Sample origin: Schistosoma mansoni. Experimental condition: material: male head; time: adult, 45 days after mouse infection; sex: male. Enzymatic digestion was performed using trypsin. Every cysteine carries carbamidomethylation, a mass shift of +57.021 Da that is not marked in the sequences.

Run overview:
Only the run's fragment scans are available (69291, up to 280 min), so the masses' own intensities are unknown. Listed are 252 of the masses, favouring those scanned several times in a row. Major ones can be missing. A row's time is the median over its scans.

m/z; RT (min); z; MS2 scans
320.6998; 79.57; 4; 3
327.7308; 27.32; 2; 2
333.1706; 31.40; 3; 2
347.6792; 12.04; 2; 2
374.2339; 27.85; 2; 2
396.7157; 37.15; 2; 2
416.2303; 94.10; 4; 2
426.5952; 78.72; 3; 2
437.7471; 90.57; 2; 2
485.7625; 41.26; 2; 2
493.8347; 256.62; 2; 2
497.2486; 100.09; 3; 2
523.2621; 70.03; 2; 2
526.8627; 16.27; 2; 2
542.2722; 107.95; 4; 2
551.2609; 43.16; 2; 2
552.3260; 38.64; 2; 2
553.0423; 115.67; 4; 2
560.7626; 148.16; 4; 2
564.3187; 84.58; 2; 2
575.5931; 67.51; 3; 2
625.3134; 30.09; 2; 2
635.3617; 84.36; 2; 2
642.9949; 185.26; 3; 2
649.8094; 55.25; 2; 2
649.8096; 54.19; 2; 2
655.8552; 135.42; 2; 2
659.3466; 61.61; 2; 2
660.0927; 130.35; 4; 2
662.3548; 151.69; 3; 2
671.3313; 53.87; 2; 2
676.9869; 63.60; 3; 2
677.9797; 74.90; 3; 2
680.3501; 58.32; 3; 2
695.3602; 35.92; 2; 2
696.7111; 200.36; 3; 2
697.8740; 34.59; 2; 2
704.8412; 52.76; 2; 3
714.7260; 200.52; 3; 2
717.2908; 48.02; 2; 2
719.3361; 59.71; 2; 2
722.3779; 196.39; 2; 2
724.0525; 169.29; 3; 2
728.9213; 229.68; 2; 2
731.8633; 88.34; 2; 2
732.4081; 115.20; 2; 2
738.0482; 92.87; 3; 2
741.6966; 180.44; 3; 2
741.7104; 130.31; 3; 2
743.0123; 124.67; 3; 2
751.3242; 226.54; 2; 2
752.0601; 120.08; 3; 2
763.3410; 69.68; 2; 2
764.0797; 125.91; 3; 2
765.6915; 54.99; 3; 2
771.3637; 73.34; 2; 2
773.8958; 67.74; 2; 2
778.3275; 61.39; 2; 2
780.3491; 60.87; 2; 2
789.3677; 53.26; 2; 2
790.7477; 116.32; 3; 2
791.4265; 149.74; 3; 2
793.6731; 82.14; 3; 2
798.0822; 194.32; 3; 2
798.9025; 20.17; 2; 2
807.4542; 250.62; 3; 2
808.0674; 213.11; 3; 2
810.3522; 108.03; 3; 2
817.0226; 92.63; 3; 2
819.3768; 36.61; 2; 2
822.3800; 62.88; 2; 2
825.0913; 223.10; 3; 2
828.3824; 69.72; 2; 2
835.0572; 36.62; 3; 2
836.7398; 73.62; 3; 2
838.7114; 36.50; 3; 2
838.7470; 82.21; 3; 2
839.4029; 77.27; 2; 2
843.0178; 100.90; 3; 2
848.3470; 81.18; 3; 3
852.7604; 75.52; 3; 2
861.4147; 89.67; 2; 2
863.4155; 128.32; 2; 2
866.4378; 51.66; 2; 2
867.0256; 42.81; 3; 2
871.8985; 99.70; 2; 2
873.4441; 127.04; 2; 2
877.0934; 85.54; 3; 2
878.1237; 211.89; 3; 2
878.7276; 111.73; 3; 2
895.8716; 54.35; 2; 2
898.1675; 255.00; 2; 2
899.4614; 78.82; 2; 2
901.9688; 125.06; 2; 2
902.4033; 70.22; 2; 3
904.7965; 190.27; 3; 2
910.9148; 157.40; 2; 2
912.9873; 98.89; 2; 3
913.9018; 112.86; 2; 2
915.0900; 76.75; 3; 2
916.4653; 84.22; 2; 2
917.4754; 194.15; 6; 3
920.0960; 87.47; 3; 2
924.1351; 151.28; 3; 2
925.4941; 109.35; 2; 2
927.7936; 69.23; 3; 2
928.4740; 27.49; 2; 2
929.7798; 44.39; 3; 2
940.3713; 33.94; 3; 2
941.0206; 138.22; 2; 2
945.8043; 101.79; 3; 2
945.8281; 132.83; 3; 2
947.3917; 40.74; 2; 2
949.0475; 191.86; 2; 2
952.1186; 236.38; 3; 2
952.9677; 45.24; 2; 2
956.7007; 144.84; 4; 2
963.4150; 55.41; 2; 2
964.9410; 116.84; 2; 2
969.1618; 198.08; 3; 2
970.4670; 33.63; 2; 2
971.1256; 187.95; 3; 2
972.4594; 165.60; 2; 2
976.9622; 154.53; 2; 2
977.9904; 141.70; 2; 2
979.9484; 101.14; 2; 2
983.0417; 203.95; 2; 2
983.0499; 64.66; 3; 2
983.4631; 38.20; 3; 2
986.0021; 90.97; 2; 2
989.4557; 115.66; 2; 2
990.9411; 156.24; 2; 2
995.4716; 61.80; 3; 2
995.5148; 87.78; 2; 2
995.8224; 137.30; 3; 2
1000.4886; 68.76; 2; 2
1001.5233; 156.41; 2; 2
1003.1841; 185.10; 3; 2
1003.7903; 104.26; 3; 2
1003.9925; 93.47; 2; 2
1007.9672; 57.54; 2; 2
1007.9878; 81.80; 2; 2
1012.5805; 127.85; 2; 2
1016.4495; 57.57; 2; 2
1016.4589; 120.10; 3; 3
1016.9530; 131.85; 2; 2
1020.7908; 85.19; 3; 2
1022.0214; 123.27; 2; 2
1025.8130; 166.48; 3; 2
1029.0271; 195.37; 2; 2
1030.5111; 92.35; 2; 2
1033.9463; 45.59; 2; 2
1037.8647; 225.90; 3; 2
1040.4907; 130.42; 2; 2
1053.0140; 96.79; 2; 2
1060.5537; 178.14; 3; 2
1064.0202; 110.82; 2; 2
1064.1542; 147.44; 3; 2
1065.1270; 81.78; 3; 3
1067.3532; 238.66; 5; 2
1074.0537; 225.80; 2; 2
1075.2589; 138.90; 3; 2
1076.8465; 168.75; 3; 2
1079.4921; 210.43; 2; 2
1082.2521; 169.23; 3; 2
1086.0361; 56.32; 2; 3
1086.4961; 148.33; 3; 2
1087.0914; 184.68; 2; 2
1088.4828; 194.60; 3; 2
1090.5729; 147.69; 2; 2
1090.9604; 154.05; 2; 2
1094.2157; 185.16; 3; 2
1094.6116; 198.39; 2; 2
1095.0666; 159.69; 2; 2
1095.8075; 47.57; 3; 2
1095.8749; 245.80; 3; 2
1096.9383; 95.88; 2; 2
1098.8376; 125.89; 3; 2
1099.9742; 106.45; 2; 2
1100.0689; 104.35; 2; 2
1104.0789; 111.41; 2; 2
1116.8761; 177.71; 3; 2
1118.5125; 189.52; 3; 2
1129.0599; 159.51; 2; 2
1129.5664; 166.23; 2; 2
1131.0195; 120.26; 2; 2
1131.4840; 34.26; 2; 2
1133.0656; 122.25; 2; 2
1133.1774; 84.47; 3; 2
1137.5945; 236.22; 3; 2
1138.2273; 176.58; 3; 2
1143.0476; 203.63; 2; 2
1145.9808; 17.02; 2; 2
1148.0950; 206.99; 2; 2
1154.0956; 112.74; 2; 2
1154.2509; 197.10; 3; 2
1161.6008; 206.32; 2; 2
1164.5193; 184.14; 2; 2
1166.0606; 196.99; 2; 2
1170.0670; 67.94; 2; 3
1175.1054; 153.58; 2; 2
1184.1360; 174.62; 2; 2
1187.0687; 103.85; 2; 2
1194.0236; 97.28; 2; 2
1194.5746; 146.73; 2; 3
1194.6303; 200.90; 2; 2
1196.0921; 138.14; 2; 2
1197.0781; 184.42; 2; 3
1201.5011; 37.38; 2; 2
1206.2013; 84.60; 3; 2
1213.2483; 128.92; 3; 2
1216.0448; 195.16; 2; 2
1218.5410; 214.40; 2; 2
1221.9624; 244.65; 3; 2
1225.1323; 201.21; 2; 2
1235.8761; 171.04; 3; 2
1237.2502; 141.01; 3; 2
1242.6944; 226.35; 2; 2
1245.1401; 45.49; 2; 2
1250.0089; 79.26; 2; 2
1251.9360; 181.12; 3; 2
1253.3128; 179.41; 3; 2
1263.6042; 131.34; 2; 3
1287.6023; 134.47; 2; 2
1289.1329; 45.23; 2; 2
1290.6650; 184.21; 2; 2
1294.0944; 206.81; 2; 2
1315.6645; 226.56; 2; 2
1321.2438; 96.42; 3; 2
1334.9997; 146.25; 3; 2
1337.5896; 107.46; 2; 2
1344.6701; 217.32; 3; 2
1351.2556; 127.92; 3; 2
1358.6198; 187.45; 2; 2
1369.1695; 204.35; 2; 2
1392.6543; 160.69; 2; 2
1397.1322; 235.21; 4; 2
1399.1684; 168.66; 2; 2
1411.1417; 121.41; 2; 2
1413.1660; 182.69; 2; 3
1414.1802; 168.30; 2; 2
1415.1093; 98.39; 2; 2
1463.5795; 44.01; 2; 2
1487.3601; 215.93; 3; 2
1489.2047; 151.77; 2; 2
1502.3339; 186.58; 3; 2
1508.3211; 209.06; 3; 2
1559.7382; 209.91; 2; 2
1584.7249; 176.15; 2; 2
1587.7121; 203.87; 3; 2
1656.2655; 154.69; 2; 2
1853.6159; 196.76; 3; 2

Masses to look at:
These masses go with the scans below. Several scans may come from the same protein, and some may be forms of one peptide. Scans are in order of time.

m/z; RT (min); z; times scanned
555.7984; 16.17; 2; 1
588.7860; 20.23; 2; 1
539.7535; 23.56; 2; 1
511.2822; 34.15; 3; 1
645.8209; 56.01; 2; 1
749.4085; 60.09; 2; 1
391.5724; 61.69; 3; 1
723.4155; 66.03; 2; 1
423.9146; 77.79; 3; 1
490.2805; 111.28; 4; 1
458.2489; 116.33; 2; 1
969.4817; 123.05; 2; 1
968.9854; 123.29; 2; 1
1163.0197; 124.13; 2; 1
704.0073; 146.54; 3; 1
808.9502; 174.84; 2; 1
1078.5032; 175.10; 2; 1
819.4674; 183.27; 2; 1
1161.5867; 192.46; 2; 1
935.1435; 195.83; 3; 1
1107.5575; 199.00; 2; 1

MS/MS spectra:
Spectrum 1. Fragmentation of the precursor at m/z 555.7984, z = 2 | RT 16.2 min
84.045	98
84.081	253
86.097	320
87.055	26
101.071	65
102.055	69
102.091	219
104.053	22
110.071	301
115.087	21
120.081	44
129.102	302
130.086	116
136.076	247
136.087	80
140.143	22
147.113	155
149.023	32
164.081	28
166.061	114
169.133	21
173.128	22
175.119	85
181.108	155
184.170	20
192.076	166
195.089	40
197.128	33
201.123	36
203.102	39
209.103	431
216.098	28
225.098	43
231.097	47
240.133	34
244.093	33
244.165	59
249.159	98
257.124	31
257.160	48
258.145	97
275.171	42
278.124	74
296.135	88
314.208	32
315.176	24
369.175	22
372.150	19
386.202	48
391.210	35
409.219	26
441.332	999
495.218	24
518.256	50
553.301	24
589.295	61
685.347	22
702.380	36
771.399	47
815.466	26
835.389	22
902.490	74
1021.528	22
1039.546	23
Peaks accounted for: y(1) +K at 147.113; y(2) +Q at 275.171; y(4) +NE at 518.256; y(5) +A at 589.295; y(6) +L at 702.380; y(7) +I at 815.466; y(8) +S at 902.490; y(9) +H at 1039.546; b(2) +AH at 209.103; b(3) +S at 296.135; b(4) +I at 409.219; y(1)-H2O at 129.102; y(1)-NH3 at 130.086; y(2)-H2O at 257.160; y(2)-NH3 at 258.145; y(3)-H2O at 386.202; y(6)-NH3 at 685.347; b(3)-H2O at 278.124; b(4)-H2O at 391.210; a(2) at 181.108; internal SIL at 314.208; internal NEQ at 372.150; imm. E-H2O at 84.045; imm. K-NH3 at 84.081; imm. L/I at 86.097; imm. N at 87.055; imm. Q at 101.071; imm. E at 102.055; imm. H at 110.071
Suggested sequence: AHSILANEQK
Reliability: 0.99
From: Putative DNAj domain (A0A3Q0KBE4)

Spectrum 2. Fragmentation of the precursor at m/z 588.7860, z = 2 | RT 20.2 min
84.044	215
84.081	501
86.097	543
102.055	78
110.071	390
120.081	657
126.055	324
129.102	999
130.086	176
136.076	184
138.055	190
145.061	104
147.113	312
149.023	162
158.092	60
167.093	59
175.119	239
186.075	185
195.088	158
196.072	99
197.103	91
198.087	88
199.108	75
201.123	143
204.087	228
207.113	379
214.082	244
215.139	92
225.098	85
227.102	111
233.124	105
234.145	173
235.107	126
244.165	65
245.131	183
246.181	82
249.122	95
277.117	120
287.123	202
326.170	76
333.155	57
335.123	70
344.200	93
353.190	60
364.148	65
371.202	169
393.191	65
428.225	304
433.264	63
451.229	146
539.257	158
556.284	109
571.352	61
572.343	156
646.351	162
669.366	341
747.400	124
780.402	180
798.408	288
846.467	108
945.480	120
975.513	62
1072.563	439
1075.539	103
Peaks accounted for: y(1) +K at 147.113; y(2) +S at 234.145; y(3) +H at 371.202; y(4) +G at 428.225; y(5) +Q at 556.284; y(6) +L at 669.366; y(7) +E at 798.408; y(8) +F at 945.480; b(2) +GS at 145.061; y(1)-H2O at 129.102; y(1)-NH3 at 130.086; y(3)-H2O at 353.190; y(5)-NH3 at 539.257; y(7)-H2O at 780.402; b(3)-H2O at 214.082; internal SFE at 364.148; imm. E-H2O at 84.044; imm. K-NH3 at 84.081; imm. L/I at 86.097; imm. E at 102.055; imm. H at 110.071; imm. F at 120.081
Suggested sequence: GSSFELQGHSK
Reliability: 0.99
From: Putative wd-repeat protein (A0A3Q0KGU6)

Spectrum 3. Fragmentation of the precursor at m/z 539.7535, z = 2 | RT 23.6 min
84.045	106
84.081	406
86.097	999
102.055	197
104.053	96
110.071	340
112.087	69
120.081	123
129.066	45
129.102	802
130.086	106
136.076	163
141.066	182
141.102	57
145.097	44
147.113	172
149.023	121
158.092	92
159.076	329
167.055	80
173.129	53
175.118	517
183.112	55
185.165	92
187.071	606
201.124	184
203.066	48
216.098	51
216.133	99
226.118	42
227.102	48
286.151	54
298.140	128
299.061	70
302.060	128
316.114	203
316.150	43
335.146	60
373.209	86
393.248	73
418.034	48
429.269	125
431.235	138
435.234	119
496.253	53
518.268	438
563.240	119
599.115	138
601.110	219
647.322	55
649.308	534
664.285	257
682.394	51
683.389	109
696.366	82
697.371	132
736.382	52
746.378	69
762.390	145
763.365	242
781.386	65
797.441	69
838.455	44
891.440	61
Peaks accounted for: y(1) +R at 175.118; y(5) at 563.240; y(6) +T at 664.285; b(2) +DS at 203.066; b(3) +I at 316.150; y(1)-NH3 at 158.092; b(3)-H2O at 298.140; imm. E-H2O at 84.045; imm. L/I at 86.097; imm. E at 102.055; imm. R-NH3 at 112.087
Suggested sequence: DSIVTGSEDR
Reliability: 0.90
From: Putative wd-repeat protein (A0A3Q0KGU6)
Likely co-fragmented peptide: GEEIMSGAQR/2 at m/z 539.25, with b(2) at 187.071; b(3) at 316.114; y(4) at 431.235; y(5) at 518.268; y(6) at 649.308; y(7) at 762.390

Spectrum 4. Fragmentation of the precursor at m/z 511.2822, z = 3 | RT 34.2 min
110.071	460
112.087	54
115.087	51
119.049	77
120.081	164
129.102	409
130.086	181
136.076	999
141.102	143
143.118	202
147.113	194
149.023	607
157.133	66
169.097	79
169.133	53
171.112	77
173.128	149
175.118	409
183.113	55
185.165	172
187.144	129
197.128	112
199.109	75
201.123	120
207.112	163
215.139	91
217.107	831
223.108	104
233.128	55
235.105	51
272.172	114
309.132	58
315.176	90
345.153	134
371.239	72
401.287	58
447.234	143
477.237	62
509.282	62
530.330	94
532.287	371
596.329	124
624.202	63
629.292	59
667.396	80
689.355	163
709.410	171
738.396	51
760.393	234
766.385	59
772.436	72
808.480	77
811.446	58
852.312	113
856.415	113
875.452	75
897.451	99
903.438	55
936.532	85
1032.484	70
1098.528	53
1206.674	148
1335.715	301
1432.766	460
Peaks accounted for: y(1) +R at 175.118; y(3) +LL at 401.287; y(4) +E at 530.330; y(5) +H at 667.396; y(8) +PTA at 936.532; y(10) +NR at 1206.674; y(11) +E at 1335.715; y(12) +P at 1432.766; b(2) +VP at 197.128; a(2) at 169.133; imm. H at 110.071; imm. R-NH3 at 112.087
Suggested sequence: VPENRPTAHELLR
Reliability: 0.99
From: non-specific serine/threonine protein kinase (G4VR95)
Likely co-fragmented peptide: YASLNSHAGIEQSR/3 at m/z 511.59, with y(6) at 689.355; y(7) at 760.393; y(8) at 897.451; y(10) at 1098.528

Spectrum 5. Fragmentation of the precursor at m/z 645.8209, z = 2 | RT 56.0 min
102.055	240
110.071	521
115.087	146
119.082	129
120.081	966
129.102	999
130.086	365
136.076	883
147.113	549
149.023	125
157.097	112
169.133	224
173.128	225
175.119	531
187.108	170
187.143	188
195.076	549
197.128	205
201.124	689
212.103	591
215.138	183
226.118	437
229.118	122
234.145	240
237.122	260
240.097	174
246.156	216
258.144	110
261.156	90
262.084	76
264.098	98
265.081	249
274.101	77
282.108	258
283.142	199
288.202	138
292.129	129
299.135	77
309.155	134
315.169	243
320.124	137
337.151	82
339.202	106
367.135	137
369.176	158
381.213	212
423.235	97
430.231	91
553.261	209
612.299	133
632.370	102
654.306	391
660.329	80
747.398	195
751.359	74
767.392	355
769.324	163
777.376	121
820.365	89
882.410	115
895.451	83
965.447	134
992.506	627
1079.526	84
Peaks accounted for: y(1) +K at 147.113; y(2) +S at 234.145; y(3) +F at 381.213; y(5) +GD at 553.261; y(6) +T at 654.306; y(7) +L at 767.392; y(8) +Q at 895.451; y(9) +P at 992.506; y(10) +S at 1079.526; b(2) +NP at 212.103; b(3) +S at 299.135; y(1)-H2O at 129.102; y(1)-NH3 at 130.086; b(2)-NH3 at 195.076; b(3)-NH3 at 282.108; internal TGD at 274.101; internal GDF at 320.124; internal PQL at 339.202; internal PQLTGD at 612.299; imm. F at 120.081
Suggested sequence: NPSPQLTGDFSK
Reliability: 0.99
From: non-specific serine/threonine protein kinase (G4VR95)

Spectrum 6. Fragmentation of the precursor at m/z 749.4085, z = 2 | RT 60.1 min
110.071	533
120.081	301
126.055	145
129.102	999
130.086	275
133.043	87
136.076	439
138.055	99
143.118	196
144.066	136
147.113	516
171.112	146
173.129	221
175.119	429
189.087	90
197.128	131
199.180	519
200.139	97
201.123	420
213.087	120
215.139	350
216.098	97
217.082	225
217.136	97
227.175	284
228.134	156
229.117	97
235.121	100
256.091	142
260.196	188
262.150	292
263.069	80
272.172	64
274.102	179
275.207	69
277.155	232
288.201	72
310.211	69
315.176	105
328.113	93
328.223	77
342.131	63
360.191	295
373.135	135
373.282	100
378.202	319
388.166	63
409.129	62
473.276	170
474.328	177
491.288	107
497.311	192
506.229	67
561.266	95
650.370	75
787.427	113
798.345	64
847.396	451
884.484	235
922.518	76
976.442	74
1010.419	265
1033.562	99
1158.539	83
Peaks accounted for: y(1) +K at 147.113; y(6) at 650.370; y(7) +H at 787.427; y(8) +P at 884.484; y(10) +NC at 1158.539; b(2) +II at 227.175; y(1)-H2O at 129.102; y(1)-NH3 at 130.086; a(2) at 199.180; internal LNC at 388.166; imm. H at 110.071; imm. C(cam) at 133.043
Suggested sequence: IILNCPHLTTSTK
Reliability: 0.99
From: Putative integrin alpha-ps (A0A3Q0KSP5)

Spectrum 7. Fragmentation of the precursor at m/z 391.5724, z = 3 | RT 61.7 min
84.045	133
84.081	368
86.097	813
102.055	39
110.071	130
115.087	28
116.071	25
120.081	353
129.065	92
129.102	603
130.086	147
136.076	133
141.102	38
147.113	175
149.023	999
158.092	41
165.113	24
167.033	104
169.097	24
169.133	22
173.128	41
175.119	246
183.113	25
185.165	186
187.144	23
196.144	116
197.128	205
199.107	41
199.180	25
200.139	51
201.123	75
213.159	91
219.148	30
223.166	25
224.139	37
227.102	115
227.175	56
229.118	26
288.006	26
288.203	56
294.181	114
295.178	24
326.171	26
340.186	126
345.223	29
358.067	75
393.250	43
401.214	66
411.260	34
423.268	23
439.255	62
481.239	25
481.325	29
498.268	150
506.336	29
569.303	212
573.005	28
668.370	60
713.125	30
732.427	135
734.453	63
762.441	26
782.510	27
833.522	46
Peaks accounted for: y(1) +K at 147.113; y(2) +F at 294.181; y(3) +V at 393.250; y(3)++ at 197.128; y(4) +L at 506.336; y(6) +PE at 732.427; y(1)-H2O at 129.102; y(1)-NH3 at 130.086; b(2)-H2O at 224.139; b(3)-H2O at 295.178; b(4)-H2O at 423.268; internal PEL at 340.186; internal PELV at 439.255; imm. E-H2O at 84.045; imm. K-NH3 at 84.081; imm. L/I at 86.097; imm. E at 102.055; imm. F at 120.081
Suggested sequence: QIAKPELVFK
Reliability: 0.99
From: Putative wd-repeat protein (A0A3Q0KGU6)

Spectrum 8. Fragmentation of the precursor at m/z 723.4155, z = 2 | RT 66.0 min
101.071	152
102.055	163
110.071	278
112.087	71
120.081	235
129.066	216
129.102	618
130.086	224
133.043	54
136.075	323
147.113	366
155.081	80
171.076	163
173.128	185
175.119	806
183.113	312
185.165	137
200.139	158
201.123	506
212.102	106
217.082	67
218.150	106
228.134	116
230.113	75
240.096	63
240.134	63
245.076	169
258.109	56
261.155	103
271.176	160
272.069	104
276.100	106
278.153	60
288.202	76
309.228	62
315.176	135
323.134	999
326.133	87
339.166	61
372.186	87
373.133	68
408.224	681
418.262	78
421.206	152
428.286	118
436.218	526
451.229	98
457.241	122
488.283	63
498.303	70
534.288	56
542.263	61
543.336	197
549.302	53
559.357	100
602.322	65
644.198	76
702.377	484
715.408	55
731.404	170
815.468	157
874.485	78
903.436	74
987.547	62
Peaks accounted for: nothing assigned
Suggested sequence: not identified

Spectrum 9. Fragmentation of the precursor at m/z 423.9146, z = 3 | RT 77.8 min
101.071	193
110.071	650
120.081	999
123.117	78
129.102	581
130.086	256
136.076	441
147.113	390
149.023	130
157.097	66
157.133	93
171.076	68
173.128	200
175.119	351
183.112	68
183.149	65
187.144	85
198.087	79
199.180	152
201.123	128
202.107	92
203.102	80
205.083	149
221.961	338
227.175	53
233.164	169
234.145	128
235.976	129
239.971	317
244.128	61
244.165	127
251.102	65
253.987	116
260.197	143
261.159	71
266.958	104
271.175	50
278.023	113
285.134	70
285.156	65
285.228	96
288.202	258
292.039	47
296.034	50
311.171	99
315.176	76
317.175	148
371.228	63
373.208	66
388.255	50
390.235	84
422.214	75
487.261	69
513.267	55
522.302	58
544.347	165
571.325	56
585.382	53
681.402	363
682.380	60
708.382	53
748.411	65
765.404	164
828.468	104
Peaks accounted for: y(1) +K at 147.113; y(2) +L at 260.197; y(3) +Q at 388.255; y(4)++ +V at 244.165; y(5) +G at 544.347; y(6) +H at 681.402; y(7) +F at 828.468; y(1)-H2O at 129.102; y(1)-NH3 at 130.086; y(3)-NH3 at 371.228; b(2)-H2O at 198.087; b(3)-H2O at 311.171; b(5)-H2O at 571.325; b(6)-H2O at 708.382; b(7)-H2O at 765.404; a(1) at 101.071; internal GVQ at 285.156; internal HGVQ at 422.214; imm. H at 110.071; imm. F at 120.081
Suggested sequence: QSIIFHGVQLK
Reliability: 0.99
From: Putative integrin alpha-ps (A0A3Q0KSP5)

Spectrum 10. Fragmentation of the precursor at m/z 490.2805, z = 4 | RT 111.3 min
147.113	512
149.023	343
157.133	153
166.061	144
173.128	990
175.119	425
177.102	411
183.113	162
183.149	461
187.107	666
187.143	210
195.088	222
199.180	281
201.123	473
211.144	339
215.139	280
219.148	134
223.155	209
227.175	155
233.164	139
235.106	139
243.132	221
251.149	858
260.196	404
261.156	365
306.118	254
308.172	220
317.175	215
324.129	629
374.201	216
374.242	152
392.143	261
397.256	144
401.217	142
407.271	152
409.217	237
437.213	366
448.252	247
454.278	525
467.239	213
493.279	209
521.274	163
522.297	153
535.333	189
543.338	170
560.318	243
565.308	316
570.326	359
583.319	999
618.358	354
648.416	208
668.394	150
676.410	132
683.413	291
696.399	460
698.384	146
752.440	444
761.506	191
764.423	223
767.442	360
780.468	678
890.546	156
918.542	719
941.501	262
Peaks accounted for: y(1) +K at 147.113; y(2) +L at 260.196; y(3) +H at 397.256; y(4) +G at 454.278; y(5) +E at 583.319; y(6) +I at 696.399; y(7) +A at 767.442; y(9) +SS at 941.501; y(13)++ at 698.384; b(2) +LH at 251.149; b(6) at 676.410; b(8) +LE at 918.542; y(5)-H2O at 565.308; a(2) at 223.155; a(6) at 648.416; a(8) at 890.546; internal EGH-H2O at 306.118; internal GHL at 308.172; internal EGH at 324.129; internal IEGH at 437.213
Suggested sequence: LHKPSLLEVSSAIEGHLK
Reliability: 0.99
From: DUF1907 domain-containing protein (G4VMN6)

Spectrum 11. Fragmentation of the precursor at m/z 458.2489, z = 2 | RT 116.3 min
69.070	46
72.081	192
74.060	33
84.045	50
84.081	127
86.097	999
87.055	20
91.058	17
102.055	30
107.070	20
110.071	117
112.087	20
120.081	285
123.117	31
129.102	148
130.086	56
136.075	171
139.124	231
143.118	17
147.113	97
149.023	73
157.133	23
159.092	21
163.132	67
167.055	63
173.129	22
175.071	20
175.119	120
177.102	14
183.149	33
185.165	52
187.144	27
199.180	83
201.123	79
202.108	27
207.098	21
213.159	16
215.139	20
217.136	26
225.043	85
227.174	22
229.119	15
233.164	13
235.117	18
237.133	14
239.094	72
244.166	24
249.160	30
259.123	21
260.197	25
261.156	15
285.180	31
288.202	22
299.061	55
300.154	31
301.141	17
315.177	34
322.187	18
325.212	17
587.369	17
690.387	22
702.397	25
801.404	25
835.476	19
Peaks accounted for: nothing assigned
Suggested sequence: none found

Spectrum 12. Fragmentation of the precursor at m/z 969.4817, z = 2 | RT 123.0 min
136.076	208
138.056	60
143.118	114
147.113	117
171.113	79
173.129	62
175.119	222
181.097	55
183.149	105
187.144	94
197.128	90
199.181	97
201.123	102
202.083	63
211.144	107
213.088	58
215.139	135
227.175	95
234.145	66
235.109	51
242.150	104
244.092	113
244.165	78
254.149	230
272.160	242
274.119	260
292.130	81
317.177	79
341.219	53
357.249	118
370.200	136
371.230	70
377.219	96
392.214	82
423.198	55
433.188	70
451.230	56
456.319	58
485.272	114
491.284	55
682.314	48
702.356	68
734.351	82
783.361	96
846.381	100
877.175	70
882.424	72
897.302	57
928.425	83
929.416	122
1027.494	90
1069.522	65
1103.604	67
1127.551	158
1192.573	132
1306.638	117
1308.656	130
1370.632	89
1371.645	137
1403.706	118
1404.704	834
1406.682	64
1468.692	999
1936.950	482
Peaks accounted for: y(1) +K at 147.113; y(2) +S at 234.145; y(4) +SA at 392.214; y(5) +V at 491.284; y(11) at 1192.573; b(2) +IT at 215.139; b(3) +G at 272.160; b(2)-H2O at 197.128; b(3)-H2O at 254.149; a(2) at 187.144; a(3) at 244.165; parent at 1936.950
Suggested sequence: ITGIVCTPDM[Oxidation]GWVVSASK selected as M+1
Reliability: 0.90
From: Putative wd-repeat protein (A0A3Q0KGU6)

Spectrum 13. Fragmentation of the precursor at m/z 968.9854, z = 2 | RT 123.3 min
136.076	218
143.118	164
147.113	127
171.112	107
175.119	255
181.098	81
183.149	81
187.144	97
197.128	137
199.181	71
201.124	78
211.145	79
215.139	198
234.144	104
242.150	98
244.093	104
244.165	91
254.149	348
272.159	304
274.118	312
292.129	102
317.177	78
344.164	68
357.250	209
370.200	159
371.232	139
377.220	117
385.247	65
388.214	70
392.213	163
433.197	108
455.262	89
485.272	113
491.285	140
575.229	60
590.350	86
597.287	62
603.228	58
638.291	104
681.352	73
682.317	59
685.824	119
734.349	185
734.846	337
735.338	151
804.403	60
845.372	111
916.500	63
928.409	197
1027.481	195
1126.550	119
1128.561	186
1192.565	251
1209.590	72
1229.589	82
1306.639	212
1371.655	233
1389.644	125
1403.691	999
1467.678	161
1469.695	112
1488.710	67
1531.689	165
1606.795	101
Peaks accounted for: y(1) +K at 147.113; y(2) +S at 234.144; y(4) +SA at 392.213; y(5) +V at 491.285; y(6) +V at 590.350; y(11) at 1192.565; b(2) +IT at 215.139; b(3) +G at 272.159; b(4) +I at 385.247; y(11)-CH4SO at 1128.561; y(13)-CH4SO at 1389.644; y(14)-CH4SO at 1488.710; b(2)-H2O at 197.128; b(3)-H2O at 254.149; a(2) at 187.144; a(3) at 244.165; a(4) at 357.250
Suggested sequence: ITGIVCTPDM[Oxidation]GWVVSASK
Reliability: 0.90
From: Putative wd-repeat protein (A0A3Q0KGU6)

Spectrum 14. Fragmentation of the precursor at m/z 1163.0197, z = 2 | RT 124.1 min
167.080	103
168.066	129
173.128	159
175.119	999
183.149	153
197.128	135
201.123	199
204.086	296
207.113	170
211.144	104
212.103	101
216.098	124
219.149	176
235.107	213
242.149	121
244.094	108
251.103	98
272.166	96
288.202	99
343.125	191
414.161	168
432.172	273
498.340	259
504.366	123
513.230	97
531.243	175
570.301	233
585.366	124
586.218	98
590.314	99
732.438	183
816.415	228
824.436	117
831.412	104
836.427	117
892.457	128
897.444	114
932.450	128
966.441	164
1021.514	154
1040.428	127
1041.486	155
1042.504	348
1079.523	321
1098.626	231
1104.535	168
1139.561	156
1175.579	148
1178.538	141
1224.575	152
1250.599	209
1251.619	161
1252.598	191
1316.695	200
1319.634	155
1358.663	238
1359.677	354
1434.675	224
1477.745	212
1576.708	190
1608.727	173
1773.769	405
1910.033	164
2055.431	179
Peaks accounted for: y(1) +R at 175.119; y(2) +L at 288.202; y(4) +PL at 498.340; y(5) +S at 585.366; y(6) +F at 732.438; y(7) +C at 892.457; y(8) +E at 1021.514; y(10) +ND at 1250.599; a(2) at 219.149
Suggested sequence: FVEPNENNENDECFSPLLR selected as M+2
Reliability: 0.75
Other candidates: FVEPN[Deamidated]ENNENDECFSPLLR selected as M+1 (prob. 0.05)
Either deamidation, or the instrument picked a heavier isotope.
From: Putative integrin alpha-ps (A0A3Q0KSP5), if the peptide is right

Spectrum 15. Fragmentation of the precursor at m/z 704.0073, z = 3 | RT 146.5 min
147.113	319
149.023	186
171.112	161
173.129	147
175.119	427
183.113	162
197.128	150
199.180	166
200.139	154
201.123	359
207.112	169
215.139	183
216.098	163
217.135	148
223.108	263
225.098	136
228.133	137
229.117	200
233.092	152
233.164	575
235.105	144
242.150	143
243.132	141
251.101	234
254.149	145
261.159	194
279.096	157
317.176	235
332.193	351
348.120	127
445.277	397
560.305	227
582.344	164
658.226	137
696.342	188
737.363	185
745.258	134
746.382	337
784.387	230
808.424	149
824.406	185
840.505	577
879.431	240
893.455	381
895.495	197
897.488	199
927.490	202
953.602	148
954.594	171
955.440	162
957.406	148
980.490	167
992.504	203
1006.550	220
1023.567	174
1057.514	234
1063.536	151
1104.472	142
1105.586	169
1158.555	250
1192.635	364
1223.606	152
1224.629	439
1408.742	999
Peaks accounted for: y(1) +K at 147.113; y(4) +GGA at 332.193; y(5) +I at 445.277; y(6) +D at 560.305; y(7) +W at 746.382; y(8) +F at 893.455; y(9) +I at 1006.550; y(10) +V at 1105.586; y(11) +S at 1192.635; b(2) +LF at 261.159; b(10) at 1104.472; y(2)-H2O at 200.139; y(2)-NH3 at 201.123; a(2) at 233.164; internal IGG at 228.133
Suggested sequence: LFSCSADHSVIFWDIGGAK
Reliability: 0.99
From: Putative wd-repeat protein (A0A3Q0KGU6)

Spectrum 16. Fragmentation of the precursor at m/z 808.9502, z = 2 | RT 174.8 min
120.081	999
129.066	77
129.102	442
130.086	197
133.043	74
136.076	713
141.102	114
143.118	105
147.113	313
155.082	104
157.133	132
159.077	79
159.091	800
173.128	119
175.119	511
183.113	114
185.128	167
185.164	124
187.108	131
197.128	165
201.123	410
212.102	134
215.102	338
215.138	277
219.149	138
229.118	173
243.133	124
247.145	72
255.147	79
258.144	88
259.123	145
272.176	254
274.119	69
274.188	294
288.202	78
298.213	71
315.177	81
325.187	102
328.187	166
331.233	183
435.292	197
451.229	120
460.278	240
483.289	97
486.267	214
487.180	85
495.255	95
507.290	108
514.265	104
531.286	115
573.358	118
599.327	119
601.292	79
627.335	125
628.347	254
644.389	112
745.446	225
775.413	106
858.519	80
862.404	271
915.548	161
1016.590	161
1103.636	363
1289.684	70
Peaks accounted for: y(1) +K at 147.113; y(3) +LA at 331.233; y(4) +E at 460.278; y(5) +I at 573.358; y(6) +A at 644.389; y(7) +T at 745.446; y(8) +I at 858.519; y(9) +G at 915.548; y(10) +T at 1016.590; y(11) +S at 1103.636; y(12) +W at 1289.684; b(2) +VD at 215.102; b(3) +I at 328.187; b(4) +W at 514.265; b(5) +S at 601.292; y(1)-H2O at 129.102; y(1)-NH3 at 130.086; y(2)-NH3 at 201.123; a(2) at 187.108; a(4) at 486.267; imm. W at 159.091
Suggested sequence: VDIWSTGITAIELAK
Reliability: 0.99
From: non-specific serine/threonine protein kinase (G4VR95)

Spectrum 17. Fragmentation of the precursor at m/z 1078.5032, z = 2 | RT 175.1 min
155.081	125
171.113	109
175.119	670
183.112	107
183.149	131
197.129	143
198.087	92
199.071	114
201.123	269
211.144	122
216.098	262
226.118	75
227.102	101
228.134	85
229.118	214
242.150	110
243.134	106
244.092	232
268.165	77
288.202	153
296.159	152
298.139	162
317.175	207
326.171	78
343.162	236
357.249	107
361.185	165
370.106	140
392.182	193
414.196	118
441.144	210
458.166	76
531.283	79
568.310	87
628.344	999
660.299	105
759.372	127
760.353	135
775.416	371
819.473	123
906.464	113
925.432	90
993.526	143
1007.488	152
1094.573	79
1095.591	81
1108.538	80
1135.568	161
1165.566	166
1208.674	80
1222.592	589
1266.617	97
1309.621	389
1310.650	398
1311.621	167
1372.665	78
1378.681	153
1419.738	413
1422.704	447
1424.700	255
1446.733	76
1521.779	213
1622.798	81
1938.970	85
Peaks accounted for: y(1) +R at 175.119; y(2) +L at 288.202; y(7) at 819.473; y(9) +SS at 993.526; y(10) +T at 1094.573; y(13) +PDL at 1419.738
Suggested sequence: CSITDCPDLTSSPYGLTLR
Reliability: 0.90
From: DUF1907 domain-containing protein (G4VMN6)

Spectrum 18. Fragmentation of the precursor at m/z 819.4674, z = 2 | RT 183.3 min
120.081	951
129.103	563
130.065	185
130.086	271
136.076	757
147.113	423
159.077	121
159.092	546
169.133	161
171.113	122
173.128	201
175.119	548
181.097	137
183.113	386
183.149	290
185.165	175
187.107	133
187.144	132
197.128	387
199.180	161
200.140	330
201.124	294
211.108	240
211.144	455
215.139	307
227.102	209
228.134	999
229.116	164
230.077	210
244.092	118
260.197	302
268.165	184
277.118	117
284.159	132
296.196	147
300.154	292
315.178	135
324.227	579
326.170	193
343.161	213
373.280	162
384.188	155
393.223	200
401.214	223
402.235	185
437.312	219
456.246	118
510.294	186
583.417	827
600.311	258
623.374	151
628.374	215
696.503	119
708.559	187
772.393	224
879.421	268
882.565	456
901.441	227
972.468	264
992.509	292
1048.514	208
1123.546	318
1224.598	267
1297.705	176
Peaks accounted for: y(1) +K at 147.113; y(2) +I at 260.197; y(3) +I at 373.280; y(5) +PL at 583.417; y(6) +L at 696.503; y(8) +GE at 882.565; y(11) +DNW at 1297.705; b(2) +LN at 228.134; b(4) +ID at 456.246; y(1)-H2O at 129.103; y(1)-NH3 at 130.086; b(2)-NH3 at 211.108; a(2) at 200.140; internal GEL at 300.154; internal LPL at 324.227; internal NID at 343.161; internal LPLI at 437.312; imm. W at 159.092
Suggested sequence: LNIDNWGELPLIIK
Reliability: 0.99
From: Putative integrin alpha-ps (A0A3Q0KSP5)

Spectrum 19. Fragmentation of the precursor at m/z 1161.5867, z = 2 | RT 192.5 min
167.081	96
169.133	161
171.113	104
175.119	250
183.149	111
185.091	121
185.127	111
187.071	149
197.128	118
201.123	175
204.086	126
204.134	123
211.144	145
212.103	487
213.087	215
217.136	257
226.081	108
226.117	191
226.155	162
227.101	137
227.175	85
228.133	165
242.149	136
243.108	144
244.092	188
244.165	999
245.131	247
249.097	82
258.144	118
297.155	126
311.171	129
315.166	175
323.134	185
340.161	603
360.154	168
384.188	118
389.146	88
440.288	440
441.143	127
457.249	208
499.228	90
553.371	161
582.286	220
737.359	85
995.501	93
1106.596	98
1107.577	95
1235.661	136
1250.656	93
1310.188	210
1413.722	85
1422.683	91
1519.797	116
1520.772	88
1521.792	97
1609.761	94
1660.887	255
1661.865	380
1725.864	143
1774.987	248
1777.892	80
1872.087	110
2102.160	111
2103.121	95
Peaks accounted for: y(2) +PK at 244.165; y(4) +PV at 440.288; y(5) +L at 553.371; y(11) at 1235.661; b(2) +GL at 171.113; b(3) +S at 258.144; b(4) +G at 315.166; y(2)-H2O at 226.155; y(18)-H2O++ at 995.501; b(4)-H2O at 297.155; b(7)-H2O at 582.286; internal GEG-H2O at 226.081; internal GEG at 244.092; internal ICD at 389.146
Suggested sequence: GLSGEGVICDVGSFDYLLPVPK
Reliability: 0.90
From: DUF1907 domain-containing protein (G4VMN6)

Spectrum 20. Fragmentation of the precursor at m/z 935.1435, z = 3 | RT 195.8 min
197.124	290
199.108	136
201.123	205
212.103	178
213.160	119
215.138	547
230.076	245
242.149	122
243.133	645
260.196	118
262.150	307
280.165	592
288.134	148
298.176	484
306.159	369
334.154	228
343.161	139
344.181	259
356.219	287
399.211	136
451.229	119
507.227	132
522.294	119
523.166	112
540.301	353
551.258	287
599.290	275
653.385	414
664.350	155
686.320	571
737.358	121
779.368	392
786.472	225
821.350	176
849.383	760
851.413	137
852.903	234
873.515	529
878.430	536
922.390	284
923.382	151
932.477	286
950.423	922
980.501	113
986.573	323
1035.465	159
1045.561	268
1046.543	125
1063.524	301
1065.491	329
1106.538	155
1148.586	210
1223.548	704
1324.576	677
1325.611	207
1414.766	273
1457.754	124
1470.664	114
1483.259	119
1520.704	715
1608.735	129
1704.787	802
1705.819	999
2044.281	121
Peaks accounted for: y(3) +SHR at 399.211; y(5) +AE at 599.290; y(6) +S at 686.320; y(7) +Y at 849.383; y(8) +T at 950.423; y(9) +I at 1063.524; y(10) +C at 1223.548; y(11) +T at 1324.576; y(13) +PV at 1520.704; y(15) +PS at 1704.787; y(15)++ at 852.903; b(2) +FW at 334.154; a(2) at 306.159; internal PTV-H2O at 280.165; internal PTV at 298.176; internal IEL at 356.219; internal PTVIE at 540.301; internal PTVIEL at 653.385
Suggested sequence: FWPTVIELLPSPVTCITYSAESHR
Reliability: 0.90
From: Putative wd-repeat protein (A0A3Q0KGU6)

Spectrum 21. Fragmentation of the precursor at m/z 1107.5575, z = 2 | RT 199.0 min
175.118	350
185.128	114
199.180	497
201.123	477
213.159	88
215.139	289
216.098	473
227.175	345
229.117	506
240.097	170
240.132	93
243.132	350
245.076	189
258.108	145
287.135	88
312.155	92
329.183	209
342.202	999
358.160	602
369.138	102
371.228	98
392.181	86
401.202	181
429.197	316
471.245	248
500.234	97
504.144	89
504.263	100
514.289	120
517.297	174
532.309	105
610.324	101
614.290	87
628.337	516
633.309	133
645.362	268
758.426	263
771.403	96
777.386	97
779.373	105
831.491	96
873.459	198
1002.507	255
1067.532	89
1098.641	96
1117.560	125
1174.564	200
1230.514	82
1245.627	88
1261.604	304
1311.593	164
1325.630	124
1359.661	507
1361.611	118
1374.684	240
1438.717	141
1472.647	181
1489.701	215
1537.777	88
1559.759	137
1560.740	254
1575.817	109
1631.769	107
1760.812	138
Peaks accounted for: y(4) at 517.297; y(5) +Q at 645.362; y(7) +DI at 873.459; y(8) +E at 1002.507; y(11) +DEI at 1359.661; b(2) +LI at 227.175; b(3) +D at 342.202; y(3)-H2O at 371.228; a(2) at 199.180; internal DLE at 358.160; internal DLEA at 429.197; internal IDLE at 471.245
Suggested sequence: LIDLEAAEDEIEDIQQEIK
Reliability: 0.99
From: non-specific serine/threonine protein kinase (G4VR95)

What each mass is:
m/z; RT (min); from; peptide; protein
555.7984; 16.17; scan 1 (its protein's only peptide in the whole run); AHSILANEQK; Putative DNAj domain (A0A3Q0KBE4) (rests on one peptide)
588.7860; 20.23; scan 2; GSSFELQGHSK; Putative wd-repeat protein (A0A3Q0KGU6)
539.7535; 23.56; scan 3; DSIVTGSEDR; Putative wd-repeat protein (A0A3Q0KGU6)
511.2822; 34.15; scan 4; VPENRPTAHELLR; non-specific serine/threonine protein kinase (G4VR95)
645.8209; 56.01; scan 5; NPSPQLTGDFSK; non-specific serine/threonine protein kinase (G4VR95)
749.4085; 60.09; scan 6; IILNCPHLTTSTK; Putative integrin alpha-ps (A0A3Q0KSP5)
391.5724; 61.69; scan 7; QIAKPELVFK; Putative wd-repeat protein (A0A3Q0KGU6)
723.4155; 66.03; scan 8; unknown; -
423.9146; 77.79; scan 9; QSIIFHGVQLK; Putative integrin alpha-ps (A0A3Q0KSP5)
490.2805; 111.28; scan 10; LHKPSLLEVSSAIEGHLK; DUF1907 domain-containing protein (G4VMN6)
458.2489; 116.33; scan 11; unknown; -
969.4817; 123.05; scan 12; ITGIVCTPDM[Oxidation]GWVVSASK selected as M+1; Putative wd-repeat protein (A0A3Q0KGU6)
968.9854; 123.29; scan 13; ITGIVCTPDM[Oxidation]GWVVSASK; Putative wd-repeat protein (A0A3Q0KGU6)
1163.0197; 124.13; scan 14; FVEPNENNENDECFSPLLR selected as M+2 (uncertain); Putative integrin alpha-ps (A0A3Q0KSP5), if the peptide is right
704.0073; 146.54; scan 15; LFSCSADHSVIFWDIGGAK; Putative wd-repeat protein (A0A3Q0KGU6)
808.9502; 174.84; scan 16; VDIWSTGITAIELAK; non-specific serine/threonine protein kinase (G4VR95)
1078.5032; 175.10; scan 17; CSITDCPDLTSSPYGLTLR; DUF1907 domain-containing protein (G4VMN6)
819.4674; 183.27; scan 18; LNIDNWGELPLIIK; Putative integrin alpha-ps (A0A3Q0KSP5)
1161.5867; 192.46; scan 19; GLSGEGVICDVGSFDYLLPVPK; DUF1907 domain-containing protein (G4VMN6)
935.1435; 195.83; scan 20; FWPTVIELLPSPVTCITYSAESHR; Putative wd-repeat protein (A0A3Q0KGU6)
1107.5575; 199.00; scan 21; LIDLEAAEDEIEDIQQEIK; non-specific serine/threonine protein kinase (G4VR95)

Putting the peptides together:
- Scans 2, 3, 7, 12, 13, 15 and 20: 6 peptides of Putative wd-repeat protein (A0A3Q0KGU6). These scans cover residues 11-20, 38-47, 60-83, 118-135 and 219-248 of its 421 residues.
- Scans 4, 5, 16 and 21: 4 peptides of non-specific serine/threonine protein kinase (G4VR95). These scans cover residues 49-67, 195-209, 229-240 and 253-265 of its 621 residues.
- Scans 6, 9 and 18: 3 peptides of Putative integrin alpha-ps (A0A3Q0KSP5). These scans cover residues 1202-1214, 1270-1283 and 1321-1331 of its 1535 residues. Scan 14 may belong here too.
- Scans 10, 17 and 19: 3 peptides of DUF1907 domain-containing protein (G4VMN6). These scans cover residues 6-23 and 31-71 of its 326 residues.